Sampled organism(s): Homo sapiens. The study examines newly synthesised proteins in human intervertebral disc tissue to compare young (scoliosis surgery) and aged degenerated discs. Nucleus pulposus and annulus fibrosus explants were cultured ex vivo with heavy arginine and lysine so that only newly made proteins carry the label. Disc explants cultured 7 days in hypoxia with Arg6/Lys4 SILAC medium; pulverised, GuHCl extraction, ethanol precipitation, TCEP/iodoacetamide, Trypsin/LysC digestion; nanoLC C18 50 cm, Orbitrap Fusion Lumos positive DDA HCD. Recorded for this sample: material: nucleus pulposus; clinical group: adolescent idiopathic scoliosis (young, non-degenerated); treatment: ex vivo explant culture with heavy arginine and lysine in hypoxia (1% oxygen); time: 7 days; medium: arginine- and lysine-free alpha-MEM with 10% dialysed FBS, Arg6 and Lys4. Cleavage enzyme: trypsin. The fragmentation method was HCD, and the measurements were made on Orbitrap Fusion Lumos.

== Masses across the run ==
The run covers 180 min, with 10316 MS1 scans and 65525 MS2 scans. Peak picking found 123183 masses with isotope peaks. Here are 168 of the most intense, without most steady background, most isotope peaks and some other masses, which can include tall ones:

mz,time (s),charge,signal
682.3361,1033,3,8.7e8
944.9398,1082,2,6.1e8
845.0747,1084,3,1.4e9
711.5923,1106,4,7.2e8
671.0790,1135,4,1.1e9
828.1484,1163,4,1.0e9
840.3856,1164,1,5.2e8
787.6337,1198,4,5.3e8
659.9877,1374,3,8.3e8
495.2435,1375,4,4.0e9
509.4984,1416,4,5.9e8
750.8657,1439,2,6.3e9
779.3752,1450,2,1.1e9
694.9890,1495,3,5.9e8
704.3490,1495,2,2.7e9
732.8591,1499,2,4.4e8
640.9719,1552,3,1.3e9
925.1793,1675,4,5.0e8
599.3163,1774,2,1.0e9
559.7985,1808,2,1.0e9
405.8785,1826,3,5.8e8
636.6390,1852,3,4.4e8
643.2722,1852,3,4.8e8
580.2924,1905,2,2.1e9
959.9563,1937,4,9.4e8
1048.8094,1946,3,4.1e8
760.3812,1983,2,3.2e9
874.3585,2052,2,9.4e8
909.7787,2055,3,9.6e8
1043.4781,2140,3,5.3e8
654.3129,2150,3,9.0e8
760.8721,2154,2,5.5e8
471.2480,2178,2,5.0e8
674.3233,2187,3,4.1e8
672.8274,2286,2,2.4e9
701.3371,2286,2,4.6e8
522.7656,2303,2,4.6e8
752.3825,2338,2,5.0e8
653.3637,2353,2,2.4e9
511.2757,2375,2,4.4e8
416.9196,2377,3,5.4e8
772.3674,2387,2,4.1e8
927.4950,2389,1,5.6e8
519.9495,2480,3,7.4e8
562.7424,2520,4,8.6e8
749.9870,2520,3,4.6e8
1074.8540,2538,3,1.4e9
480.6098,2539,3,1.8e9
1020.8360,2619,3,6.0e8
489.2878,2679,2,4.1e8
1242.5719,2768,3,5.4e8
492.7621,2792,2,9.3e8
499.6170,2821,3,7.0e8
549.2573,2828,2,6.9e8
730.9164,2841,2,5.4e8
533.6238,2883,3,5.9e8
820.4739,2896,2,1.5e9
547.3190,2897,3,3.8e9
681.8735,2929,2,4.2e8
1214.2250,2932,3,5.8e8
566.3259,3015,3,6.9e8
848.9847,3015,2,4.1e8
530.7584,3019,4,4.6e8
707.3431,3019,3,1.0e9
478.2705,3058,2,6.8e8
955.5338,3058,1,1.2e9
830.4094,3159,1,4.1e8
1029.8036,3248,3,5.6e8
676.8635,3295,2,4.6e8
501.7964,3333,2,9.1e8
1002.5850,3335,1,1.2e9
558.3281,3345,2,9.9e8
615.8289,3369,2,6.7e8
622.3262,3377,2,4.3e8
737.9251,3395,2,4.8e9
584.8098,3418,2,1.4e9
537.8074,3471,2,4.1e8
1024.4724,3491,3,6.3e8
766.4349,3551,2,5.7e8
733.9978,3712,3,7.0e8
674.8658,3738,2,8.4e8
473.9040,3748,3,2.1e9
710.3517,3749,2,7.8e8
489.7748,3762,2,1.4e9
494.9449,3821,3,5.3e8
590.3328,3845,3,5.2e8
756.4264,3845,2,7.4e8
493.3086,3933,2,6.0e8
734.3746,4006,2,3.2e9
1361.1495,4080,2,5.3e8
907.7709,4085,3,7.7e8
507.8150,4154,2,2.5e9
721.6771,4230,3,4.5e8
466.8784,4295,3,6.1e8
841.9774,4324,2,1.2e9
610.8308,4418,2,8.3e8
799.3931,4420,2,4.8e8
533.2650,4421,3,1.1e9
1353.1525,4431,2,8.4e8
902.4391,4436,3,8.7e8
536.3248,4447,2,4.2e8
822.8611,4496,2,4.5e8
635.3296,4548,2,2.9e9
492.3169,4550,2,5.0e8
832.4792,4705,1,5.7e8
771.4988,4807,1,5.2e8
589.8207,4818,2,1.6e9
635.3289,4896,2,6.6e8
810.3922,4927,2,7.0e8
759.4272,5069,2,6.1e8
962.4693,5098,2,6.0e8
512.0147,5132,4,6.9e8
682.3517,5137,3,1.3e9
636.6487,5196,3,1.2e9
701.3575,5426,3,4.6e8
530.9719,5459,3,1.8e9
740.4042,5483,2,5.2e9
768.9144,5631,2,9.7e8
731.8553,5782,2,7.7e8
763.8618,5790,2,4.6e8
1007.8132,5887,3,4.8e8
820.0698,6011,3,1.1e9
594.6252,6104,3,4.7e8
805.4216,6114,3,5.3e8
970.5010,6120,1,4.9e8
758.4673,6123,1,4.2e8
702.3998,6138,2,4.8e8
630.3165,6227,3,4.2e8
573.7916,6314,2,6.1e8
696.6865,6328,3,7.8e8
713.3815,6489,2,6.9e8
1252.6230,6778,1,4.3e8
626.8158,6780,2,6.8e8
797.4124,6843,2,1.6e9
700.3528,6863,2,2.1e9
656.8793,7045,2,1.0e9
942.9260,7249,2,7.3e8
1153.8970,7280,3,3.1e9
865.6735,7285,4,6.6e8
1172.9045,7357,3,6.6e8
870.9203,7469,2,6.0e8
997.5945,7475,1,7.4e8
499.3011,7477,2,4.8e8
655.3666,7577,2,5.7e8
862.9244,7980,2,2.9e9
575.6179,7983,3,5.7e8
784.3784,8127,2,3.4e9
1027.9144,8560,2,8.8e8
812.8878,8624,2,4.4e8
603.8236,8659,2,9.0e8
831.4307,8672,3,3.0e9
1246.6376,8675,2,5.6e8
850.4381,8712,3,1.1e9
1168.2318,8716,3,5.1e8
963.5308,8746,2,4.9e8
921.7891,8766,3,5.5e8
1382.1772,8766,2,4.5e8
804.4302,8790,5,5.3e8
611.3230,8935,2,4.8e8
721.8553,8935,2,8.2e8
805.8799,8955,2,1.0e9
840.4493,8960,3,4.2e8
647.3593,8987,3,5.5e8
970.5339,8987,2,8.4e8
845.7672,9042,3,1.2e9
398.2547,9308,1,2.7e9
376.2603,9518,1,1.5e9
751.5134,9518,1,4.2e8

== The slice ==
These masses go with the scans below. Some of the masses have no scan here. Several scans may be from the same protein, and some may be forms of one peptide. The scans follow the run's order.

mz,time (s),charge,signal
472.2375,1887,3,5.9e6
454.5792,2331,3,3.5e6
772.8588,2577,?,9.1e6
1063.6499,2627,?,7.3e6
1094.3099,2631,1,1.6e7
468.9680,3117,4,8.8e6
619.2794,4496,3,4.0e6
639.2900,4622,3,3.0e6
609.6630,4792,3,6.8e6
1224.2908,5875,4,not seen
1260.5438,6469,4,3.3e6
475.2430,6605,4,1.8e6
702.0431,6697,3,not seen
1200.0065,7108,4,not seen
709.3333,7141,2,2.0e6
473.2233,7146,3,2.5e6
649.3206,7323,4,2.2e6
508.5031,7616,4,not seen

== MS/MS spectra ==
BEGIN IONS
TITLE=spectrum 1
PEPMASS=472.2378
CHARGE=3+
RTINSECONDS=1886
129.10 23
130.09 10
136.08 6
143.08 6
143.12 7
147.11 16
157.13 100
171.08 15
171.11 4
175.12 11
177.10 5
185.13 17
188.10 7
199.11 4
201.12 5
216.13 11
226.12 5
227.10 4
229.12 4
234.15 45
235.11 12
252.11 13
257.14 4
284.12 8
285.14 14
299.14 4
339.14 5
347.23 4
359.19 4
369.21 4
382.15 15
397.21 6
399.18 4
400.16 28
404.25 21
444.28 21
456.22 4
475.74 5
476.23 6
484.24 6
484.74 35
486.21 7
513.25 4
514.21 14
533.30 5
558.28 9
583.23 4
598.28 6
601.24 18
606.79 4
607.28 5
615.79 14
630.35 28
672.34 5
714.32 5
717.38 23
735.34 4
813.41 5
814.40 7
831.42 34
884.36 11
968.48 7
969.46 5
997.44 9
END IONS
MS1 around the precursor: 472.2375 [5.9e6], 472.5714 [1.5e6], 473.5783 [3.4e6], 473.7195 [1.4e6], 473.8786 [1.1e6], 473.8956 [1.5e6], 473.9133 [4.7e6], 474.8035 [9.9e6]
Peaks accounted for: y1-H2O = 129.10 | y1-NH3 = 130.09 | int GI-CO = 143.12 | y1 = 147.11 | a2 = 157.13 | int GI = 171.11 | b2 = 185.13 | int PE-CO = 199.11 | int IS = 201.12 | y2-H2O = 216.13 | int PE = 227.10 | int LD = 229.12 | y2 = 234.15 | int HN = 252.11 | int FH-CO = 257.14 | int PEG = 284.12 | int FH = 285.14 | int NSP = 299.14 | int HNS = 339.14 | y3 = 347.23 | int PEGI = 397.21 | int FHN = 399.18 | int DFH = 400.16 | y4 = 404.25 | y9-H2O 2+ = 475.74 | y9-NH3 2+ = 476.23 | int PEGIS = 484.24 | y9 2+ = 484.74 | int FHNS = 486.21 | int LDFH = 513.25 | int DFHN = 514.21 | y5 = 533.30 | y10 2+ = 558.28 | y11-H2O 2+ = 606.79 | y11-NH3 2+ = 607.28 | y11 2+ = 615.79 | y6 = 630.35 | y12 2+ = 672.34 | y7 = 717.38 | y8-H2O = 813.41 | y8-NH3 = 814.40 | y8 = 831.42 | y9 = 968.48
Interpretation: ALDFHNSPEGISK, 0.99

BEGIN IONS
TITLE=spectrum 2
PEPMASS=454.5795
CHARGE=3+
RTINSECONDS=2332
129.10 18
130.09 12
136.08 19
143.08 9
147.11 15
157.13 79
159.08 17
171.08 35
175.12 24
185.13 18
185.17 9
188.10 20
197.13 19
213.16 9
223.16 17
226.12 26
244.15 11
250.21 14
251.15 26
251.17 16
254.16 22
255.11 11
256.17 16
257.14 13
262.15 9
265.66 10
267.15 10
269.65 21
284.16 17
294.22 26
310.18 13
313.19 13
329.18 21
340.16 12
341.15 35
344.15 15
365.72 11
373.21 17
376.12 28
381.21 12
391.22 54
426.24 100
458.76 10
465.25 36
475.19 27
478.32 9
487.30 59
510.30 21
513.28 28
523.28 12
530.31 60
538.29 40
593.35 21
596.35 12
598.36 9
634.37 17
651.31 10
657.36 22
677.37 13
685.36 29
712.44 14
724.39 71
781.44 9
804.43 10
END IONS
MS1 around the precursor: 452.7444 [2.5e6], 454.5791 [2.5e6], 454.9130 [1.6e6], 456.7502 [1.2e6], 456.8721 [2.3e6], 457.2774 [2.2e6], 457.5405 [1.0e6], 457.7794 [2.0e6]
Peaks accounted for: y1 = 175.12 | b2 = 254.16 | y4-NH3 2+ = 257.14 | y2 = 262.15 | y4 2+ = 265.66 | b4 2+ = 269.65 | b3-H2O = 373.21 | b3 = 391.22 | b7 2+ = 465.25 | a4 = 510.30 | y4-NH3 = 513.28 | y4 = 530.31 | b4 = 538.29 | a5 = 657.36 | y5 = 677.37 | b5 = 685.36
Interpretation: RPHFFFPK(carb)SR, 0.90

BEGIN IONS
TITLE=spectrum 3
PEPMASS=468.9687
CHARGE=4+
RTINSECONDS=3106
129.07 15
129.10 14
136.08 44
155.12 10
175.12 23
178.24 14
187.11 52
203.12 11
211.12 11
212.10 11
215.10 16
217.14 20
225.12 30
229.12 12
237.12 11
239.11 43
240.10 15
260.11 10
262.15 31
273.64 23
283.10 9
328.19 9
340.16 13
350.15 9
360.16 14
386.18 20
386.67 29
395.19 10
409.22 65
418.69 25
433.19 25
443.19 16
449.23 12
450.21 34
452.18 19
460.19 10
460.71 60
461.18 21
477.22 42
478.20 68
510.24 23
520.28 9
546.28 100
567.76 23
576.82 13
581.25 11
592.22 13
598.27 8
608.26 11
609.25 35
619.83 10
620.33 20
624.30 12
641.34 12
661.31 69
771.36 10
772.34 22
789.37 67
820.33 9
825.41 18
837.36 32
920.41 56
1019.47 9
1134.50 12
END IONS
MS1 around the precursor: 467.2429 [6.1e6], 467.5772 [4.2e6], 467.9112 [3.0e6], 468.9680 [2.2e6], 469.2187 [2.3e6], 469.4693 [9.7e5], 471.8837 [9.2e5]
Peaks accounted for: y1 = 175.12 | int DV-CO = 187.11 | int DV = 215.10 | int LD = 229.12 | b2-H2O = 239.11 | b2-NH3 = 240.10 | int MQ = 260.11 | y2 = 262.15 | y4 2+ = 273.64 | int LDV = 328.19 | b3-H2O = 340.16 | int MLD = 360.16 | y6-H2O 2+ = 386.18 | y6-NH3 2+ = 386.67 | y6 2+ = 395.19 | y3 = 409.22 | b7-H2O 2+ = 418.69 | y7 2+ = 460.71 | b4-NH3 = 478.20 | y8 2+ = 510.24 | y4 = 546.28 | y9 2+ = 567.76 | b10-NH3 2+ = 598.27 | b5-H2O = 608.26 | b5-NH3 = 609.25 | y10 2+ = 624.30 | y5 = 661.31 | y6-H2O = 771.36 | y6-NH3 = 772.34 | y6 = 789.37 | b7-NH3 = 837.36 | y7 = 920.41 | y8 = 1019.47 | y9 = 1134.50
Interpretation: QQTHMLDVMQDHFSR, 0.99

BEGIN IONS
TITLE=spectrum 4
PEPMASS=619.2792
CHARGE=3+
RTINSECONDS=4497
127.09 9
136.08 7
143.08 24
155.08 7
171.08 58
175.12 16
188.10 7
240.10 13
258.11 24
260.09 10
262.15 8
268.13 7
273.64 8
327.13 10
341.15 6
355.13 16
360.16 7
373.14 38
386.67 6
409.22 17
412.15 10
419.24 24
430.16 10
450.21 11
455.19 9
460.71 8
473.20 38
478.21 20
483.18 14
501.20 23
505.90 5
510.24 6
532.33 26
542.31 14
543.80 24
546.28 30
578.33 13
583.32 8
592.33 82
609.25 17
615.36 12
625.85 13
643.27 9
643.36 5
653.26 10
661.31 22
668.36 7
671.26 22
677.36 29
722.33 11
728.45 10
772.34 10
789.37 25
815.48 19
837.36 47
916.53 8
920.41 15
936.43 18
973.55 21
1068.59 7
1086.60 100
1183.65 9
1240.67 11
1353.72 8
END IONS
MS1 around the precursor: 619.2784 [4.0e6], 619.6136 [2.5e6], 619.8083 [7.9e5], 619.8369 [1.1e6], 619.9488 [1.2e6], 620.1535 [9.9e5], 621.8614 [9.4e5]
Relative to scan 3, this peptide measures about 17.03 Da lighter. The peaks in common include scan 3's y3, y4, y4 2+, y5, y6, y7, y7 2+ and y8 2+.
Peaks accounted for: y1 = 175.12 | b2 = 240.10 | y2 = 262.15 | y4 2+ = 273.64 | b3 = 341.15 | int MLD = 360.16 | y6-NH3 2+ = 386.67 | y3 = 409.22 | a4 = 450.21 | y7 2+ = 460.71 | b4 = 478.21 | y12 3+ = 505.90 | y8 2+ = 510.24 | y4 = 546.28 | b5 = 609.25 | y5 = 661.31 | b6 = 722.33 | y6-NH3 = 772.34 | y6 = 789.37 | b7 = 837.36 | y7 = 920.41 | b8 = 936.43
Interpretation: (pyro)-QQTHMLDVMQDHFSR, 0.99

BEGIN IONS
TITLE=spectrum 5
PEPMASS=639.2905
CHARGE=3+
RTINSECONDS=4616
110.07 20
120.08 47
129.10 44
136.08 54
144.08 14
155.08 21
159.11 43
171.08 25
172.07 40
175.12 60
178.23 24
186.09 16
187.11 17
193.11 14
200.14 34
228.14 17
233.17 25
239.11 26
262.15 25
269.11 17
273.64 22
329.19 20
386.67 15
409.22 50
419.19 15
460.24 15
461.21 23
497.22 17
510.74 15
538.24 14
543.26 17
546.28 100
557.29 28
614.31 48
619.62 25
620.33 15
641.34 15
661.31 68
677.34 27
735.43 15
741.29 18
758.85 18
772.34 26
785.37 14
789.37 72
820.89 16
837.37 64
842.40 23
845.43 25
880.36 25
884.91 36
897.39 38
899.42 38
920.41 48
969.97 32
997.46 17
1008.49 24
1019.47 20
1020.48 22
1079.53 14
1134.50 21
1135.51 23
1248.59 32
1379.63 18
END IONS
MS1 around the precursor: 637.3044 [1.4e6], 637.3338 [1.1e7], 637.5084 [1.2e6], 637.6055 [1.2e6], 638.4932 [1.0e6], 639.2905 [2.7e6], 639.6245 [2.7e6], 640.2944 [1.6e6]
Compared with scan 3, the neutral mass is about 43.00 Da heavier. Recurring here: that scan's y3, y4, y4 2+, y5, y6, y7, y8 and y9.
Peaks accounted for: imm(H) = 110.07 | imm(F) = 120.08 | a1 = 144.08 | b1 = 172.07 | y1 = 175.12 | y2 = 262.15 | y4 2+ = 273.64 | y6-NH3 2+ = 386.67 | y3 = 409.22 | int HMLD = 497.22 | b4 = 538.24 | y4 = 546.28 | y5 = 661.31 | y6-NH3 = 772.34 | y6 = 789.37 | b7-NH3 = 880.36 | b7 = 897.39 | y7 = 920.41 | y8 = 1019.47 | y8 M+1 = 1020.48 | y9 = 1134.50 | y9 M+1 = 1135.51
Interpretation: (carb)-QQTHMLDVMQDHFSR, 0.85

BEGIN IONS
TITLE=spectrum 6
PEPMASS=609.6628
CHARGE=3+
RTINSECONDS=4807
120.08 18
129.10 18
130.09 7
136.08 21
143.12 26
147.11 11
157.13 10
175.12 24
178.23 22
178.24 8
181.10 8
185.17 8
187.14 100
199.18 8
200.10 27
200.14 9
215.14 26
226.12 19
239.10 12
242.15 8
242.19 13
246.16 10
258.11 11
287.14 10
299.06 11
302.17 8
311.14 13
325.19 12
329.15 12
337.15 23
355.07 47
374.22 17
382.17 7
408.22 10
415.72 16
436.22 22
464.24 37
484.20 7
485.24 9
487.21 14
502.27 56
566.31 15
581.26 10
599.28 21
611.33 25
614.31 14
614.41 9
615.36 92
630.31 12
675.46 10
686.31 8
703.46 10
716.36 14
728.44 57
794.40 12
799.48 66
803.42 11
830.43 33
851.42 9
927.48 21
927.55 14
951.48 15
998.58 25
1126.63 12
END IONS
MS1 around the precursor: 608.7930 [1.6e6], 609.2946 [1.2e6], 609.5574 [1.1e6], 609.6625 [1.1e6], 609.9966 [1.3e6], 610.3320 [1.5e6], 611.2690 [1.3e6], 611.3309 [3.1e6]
Peaks accounted for: y1 = 175.12 | a2 = 187.14 | int AQ = 200.10 | b2 = 215.14 | int LQ = 242.15 | y2 = 246.16 | int QE = 258.11 | int SAQ = 287.14 | b3 = 302.17 | int AQE-H2O = 311.14 | int AQE = 329.15 | y3 = 374.22 | y4 = 502.27 | y5 = 615.36 | b6 = 630.31 | y6 = 728.44 | y7 = 799.48 | y9 = 998.58 | y10 = 1126.63
Interpretation: TISAQEAQAQAILQQAR, 0.99

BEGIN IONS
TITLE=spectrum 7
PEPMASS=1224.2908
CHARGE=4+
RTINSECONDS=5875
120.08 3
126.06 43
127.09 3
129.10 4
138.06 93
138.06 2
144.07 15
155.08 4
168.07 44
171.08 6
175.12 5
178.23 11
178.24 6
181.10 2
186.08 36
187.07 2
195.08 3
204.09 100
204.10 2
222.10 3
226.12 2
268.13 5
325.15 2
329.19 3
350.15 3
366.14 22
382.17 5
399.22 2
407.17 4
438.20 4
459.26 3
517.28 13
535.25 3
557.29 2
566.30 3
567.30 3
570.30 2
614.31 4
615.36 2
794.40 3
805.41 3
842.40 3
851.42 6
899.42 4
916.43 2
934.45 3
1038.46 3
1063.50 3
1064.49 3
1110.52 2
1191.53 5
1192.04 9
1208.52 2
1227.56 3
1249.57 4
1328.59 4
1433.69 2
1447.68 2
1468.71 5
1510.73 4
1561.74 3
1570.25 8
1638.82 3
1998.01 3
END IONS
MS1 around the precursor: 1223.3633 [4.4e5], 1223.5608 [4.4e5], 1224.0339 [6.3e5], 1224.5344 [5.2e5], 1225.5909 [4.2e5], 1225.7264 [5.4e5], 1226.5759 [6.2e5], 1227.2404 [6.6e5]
Peaks accounted for: no ion series assigned
Interpretation: no reliable match

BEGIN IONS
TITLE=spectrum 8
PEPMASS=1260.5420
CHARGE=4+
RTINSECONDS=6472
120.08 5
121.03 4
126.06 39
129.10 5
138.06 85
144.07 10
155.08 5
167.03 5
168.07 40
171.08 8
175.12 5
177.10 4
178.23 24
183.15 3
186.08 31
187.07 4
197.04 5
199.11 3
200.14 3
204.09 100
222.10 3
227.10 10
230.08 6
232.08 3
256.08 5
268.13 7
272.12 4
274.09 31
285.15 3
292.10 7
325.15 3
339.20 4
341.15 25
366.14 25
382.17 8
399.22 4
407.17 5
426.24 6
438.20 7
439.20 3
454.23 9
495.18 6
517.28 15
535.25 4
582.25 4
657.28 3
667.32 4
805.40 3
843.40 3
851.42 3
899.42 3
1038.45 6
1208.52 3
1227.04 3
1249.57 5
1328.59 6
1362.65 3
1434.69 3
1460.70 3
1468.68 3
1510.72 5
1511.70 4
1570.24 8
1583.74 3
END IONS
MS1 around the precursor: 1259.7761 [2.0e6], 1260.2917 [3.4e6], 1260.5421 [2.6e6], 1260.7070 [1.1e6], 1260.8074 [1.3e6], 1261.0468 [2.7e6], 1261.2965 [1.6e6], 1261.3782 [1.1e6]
Peaks accounted for: no ion series assigned
Interpretation: unknown

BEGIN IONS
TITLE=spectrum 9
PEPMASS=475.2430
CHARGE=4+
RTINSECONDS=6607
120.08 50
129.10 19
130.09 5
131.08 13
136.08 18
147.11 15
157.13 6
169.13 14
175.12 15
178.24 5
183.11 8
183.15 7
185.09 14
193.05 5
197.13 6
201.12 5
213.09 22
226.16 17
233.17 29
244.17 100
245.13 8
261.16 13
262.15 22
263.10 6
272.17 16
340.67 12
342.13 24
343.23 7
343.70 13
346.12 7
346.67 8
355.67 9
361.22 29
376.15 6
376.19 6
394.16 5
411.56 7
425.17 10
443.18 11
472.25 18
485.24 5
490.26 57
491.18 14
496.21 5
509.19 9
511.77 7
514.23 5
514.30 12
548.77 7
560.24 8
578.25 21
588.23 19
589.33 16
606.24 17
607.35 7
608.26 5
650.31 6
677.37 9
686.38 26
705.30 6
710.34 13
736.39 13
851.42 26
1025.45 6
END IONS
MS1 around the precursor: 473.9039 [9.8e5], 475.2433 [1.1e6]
Peaks accounted for: no ion series assigned
Interpretation: unknown

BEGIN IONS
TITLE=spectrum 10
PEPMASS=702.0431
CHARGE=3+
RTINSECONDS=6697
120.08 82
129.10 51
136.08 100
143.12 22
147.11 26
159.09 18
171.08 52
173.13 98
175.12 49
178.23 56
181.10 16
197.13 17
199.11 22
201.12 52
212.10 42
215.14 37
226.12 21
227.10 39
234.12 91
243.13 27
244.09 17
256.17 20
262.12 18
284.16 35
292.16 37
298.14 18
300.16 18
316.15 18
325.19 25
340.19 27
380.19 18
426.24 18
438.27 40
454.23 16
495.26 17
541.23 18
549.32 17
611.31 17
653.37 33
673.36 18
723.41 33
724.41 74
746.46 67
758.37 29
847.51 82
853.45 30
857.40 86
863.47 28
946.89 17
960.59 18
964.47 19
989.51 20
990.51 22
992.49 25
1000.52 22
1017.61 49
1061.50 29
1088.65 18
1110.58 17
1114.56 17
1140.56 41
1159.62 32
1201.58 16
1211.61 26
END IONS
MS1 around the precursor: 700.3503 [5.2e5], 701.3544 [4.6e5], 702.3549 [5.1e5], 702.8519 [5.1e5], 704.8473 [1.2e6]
Peaks accounted for: imm(F) = 120.08 | b3 = 212.10 | b4 = 325.19 | b5 = 438.27 | y6 = 653.37 | b8 = 723.41 | y7 = 724.41 | y8 = 853.45 | y9 = 1000.52 | y10 = 1114.56 | y11 = 1211.61
Interpretation: PGGLLLGDVAPNFEANTTVGR(+6), 0.99

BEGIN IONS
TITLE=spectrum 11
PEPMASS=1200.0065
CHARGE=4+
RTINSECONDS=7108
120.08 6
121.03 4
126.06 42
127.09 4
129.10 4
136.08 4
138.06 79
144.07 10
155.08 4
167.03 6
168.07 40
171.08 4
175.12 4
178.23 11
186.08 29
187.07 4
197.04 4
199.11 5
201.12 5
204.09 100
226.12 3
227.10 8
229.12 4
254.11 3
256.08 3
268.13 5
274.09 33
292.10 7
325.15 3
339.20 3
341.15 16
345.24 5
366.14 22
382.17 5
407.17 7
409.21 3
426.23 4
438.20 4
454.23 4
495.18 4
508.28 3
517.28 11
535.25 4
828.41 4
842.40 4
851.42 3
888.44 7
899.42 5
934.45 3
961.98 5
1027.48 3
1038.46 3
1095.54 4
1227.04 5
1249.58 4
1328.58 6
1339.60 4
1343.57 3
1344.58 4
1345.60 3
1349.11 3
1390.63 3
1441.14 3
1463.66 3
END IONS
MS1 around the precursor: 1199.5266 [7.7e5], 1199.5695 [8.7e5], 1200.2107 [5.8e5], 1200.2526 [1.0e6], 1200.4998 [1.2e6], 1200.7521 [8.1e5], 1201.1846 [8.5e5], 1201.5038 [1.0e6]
Peaks accounted for: no ion series assigned
Interpretation: not identified

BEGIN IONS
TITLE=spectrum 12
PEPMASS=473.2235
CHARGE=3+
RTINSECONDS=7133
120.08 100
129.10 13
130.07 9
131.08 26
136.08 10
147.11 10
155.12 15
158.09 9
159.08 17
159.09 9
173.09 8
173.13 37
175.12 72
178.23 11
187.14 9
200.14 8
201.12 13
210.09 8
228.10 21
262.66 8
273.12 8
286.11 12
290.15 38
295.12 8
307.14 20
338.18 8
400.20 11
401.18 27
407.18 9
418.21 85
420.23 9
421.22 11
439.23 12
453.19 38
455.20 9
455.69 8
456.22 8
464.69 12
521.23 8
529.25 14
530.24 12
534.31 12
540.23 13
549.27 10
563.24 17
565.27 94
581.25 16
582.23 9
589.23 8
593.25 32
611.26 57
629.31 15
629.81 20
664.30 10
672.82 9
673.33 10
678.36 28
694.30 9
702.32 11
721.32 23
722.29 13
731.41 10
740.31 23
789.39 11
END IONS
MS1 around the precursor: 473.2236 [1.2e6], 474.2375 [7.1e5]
Peaks accounted for: imm(F) = 120.08 | a2 = 131.08 | y1-NH3 = 158.09 | b2 = 159.08 | int SI-CO = 173.13 | y1 = 175.12 | int SI = 201.12 | b3-H2O = 228.10 | y2-NH3 = 273.12 | y2 = 290.15 | y3-H2O = 400.20 | y3-NH3 = 401.18 | y3 = 418.21 | int SIID(al) = 453.19 | y7-H2O 2+ = 464.69 | y8-H2O 2+ = 521.23 | y8 2+ = 530.24 | y4 = 565.27 | b6-H2O = 593.25 | b6 = 611.26 | y5 = 678.36 | b7-H2O = 722.29 | b7 = 740.31 | y6-H2O = 789.39
Interpretation: ASSIIDELFQDR and an aluminium ion in place of three protons (+23.958 Da), position not fixed by the fragments, 0.90

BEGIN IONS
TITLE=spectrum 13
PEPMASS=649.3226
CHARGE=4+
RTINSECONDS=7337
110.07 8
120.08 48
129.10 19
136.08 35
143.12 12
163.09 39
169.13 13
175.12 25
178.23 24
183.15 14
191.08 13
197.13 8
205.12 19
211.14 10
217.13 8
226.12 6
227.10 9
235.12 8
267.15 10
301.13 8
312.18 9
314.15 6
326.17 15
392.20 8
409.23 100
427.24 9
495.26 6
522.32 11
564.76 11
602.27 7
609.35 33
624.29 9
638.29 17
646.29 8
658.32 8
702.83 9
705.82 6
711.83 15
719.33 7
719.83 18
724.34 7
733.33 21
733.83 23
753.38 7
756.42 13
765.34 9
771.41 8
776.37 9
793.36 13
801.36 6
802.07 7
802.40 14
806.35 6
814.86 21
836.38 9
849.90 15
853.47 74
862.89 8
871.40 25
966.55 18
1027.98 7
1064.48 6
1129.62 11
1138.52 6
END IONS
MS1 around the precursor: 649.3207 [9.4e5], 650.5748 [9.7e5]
Peaks accounted for: imm(H) = 110.07 | imm(F) = 120.08 | imm(Y) = 136.08 | a1 = 163.09 | y1 = 175.12 | int LP-CO = 183.15 | b1 = 191.08 | y3 2+ = 205.12 | int LP = 211.14 | int PQ = 226.12 | int EP = 227.10 | int PH = 235.12 | int YH = 301.13 | y2 = 312.18 | y3-NH3 = 392.20 | y3 = 409.23 | y7 2+ = 427.24 | y4 = 522.32 | y5 = 609.35 | b5 = 724.34 | b11 2+ = 733.33 | b11 2+ M+1 = 733.83 | y6 = 756.42 | y19 3+ = 802.07 | y19 3+ M+1 = 802.40 | b12-NH3 2+ = 806.35 | b12 2+ = 814.86 | y7 = 853.47 | b13-NH3 2+ = 862.89 | b13 2+ = 871.40 | y8 = 966.55 | b16-H2O 2+ = 1027.98 | b8 = 1064.48 | y9 = 1129.62
Interpretation: (carb)-FFTREPQDTYHYLPFSLPHR, 0.90

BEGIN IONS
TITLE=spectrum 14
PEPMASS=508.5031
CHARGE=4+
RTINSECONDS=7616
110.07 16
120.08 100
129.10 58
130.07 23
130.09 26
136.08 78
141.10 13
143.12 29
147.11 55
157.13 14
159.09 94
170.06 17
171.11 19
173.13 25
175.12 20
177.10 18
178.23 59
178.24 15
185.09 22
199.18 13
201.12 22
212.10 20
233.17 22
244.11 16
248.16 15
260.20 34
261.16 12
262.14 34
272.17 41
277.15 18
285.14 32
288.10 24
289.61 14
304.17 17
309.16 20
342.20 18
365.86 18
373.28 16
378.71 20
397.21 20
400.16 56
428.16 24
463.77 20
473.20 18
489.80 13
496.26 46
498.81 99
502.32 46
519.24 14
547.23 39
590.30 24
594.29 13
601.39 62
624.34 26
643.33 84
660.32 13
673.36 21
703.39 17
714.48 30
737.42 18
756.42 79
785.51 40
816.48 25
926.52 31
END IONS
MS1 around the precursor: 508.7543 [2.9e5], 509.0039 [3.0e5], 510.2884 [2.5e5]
Peaks accounted for: imm(H) = 110.07 | imm(F) = 120.08 | imm(W) = 159.09 | y1 = 175.12 | y2 = 272.17 | b2 = 285.14 | y6 2+ = 378.71 | b3 = 400.16 | y8 2+ = 463.77 | y4 = 496.26 | a4 = 519.24 | b4 = 547.23 | y5 = 643.33 | b5 = 660.32 | y6 = 756.42 | y8 = 926.52
Interpretation: FHDFLGDSWGILFSHPR, 0.99

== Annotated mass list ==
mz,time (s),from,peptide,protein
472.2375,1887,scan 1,ALDFHNSPEGISK,COL11A1
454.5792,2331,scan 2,RPHFFFPK(carb)SR,CLU
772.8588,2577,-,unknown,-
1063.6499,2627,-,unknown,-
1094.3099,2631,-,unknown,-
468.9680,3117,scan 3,QQTHMLDVMQDHFSR,CLU
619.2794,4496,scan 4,(pyro)-QQTHMLDVMQDHFSR,CLU
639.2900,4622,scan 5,(carb)-QQTHMLDVMQDHFSR,CLU
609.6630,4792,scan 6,TISAQEAQAQAILQQAR,COL11A1
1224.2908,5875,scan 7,unknown,-
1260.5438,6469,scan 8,unknown,-
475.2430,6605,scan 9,unknown,-
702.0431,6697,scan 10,PGGLLLGDVAPNFEANTTVGR(+6),PRDX6
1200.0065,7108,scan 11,unknown,-
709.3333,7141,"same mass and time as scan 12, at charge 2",ASSIIDELFQDR + an aluminium ion in place of three protons (+23.958 Da) (site open),CLU
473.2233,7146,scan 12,"ASSIIDELFQDR, carrying an aluminium ion in place of three protons (+23.958 Da) at an undetermined site",CLU
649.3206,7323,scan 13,(carb)-FFTREPQDTYHYLPFSLPHR,CLU
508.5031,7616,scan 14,FHDFLGDSWGILFSHPR,PRDX6

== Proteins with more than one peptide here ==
- Scans 1 and 6: 2 peptides of Collagen alpha-1(XI) chain (COL11A1, P12107). These scans cover residues 44-56 and 508-524 of its 1806 residues.
- Scans 2, 3, 4, 5, 12 and 13: 4 peptides of Clusterin (CLU, P10909). These scans cover residues 168-224 of its 449 residues.
- Scans 10 and 14: 2 peptides of Peroxiredoxin-6 (PRDX6, P30041). These scans cover residues 2-22 and 25-41 of its 224 residues.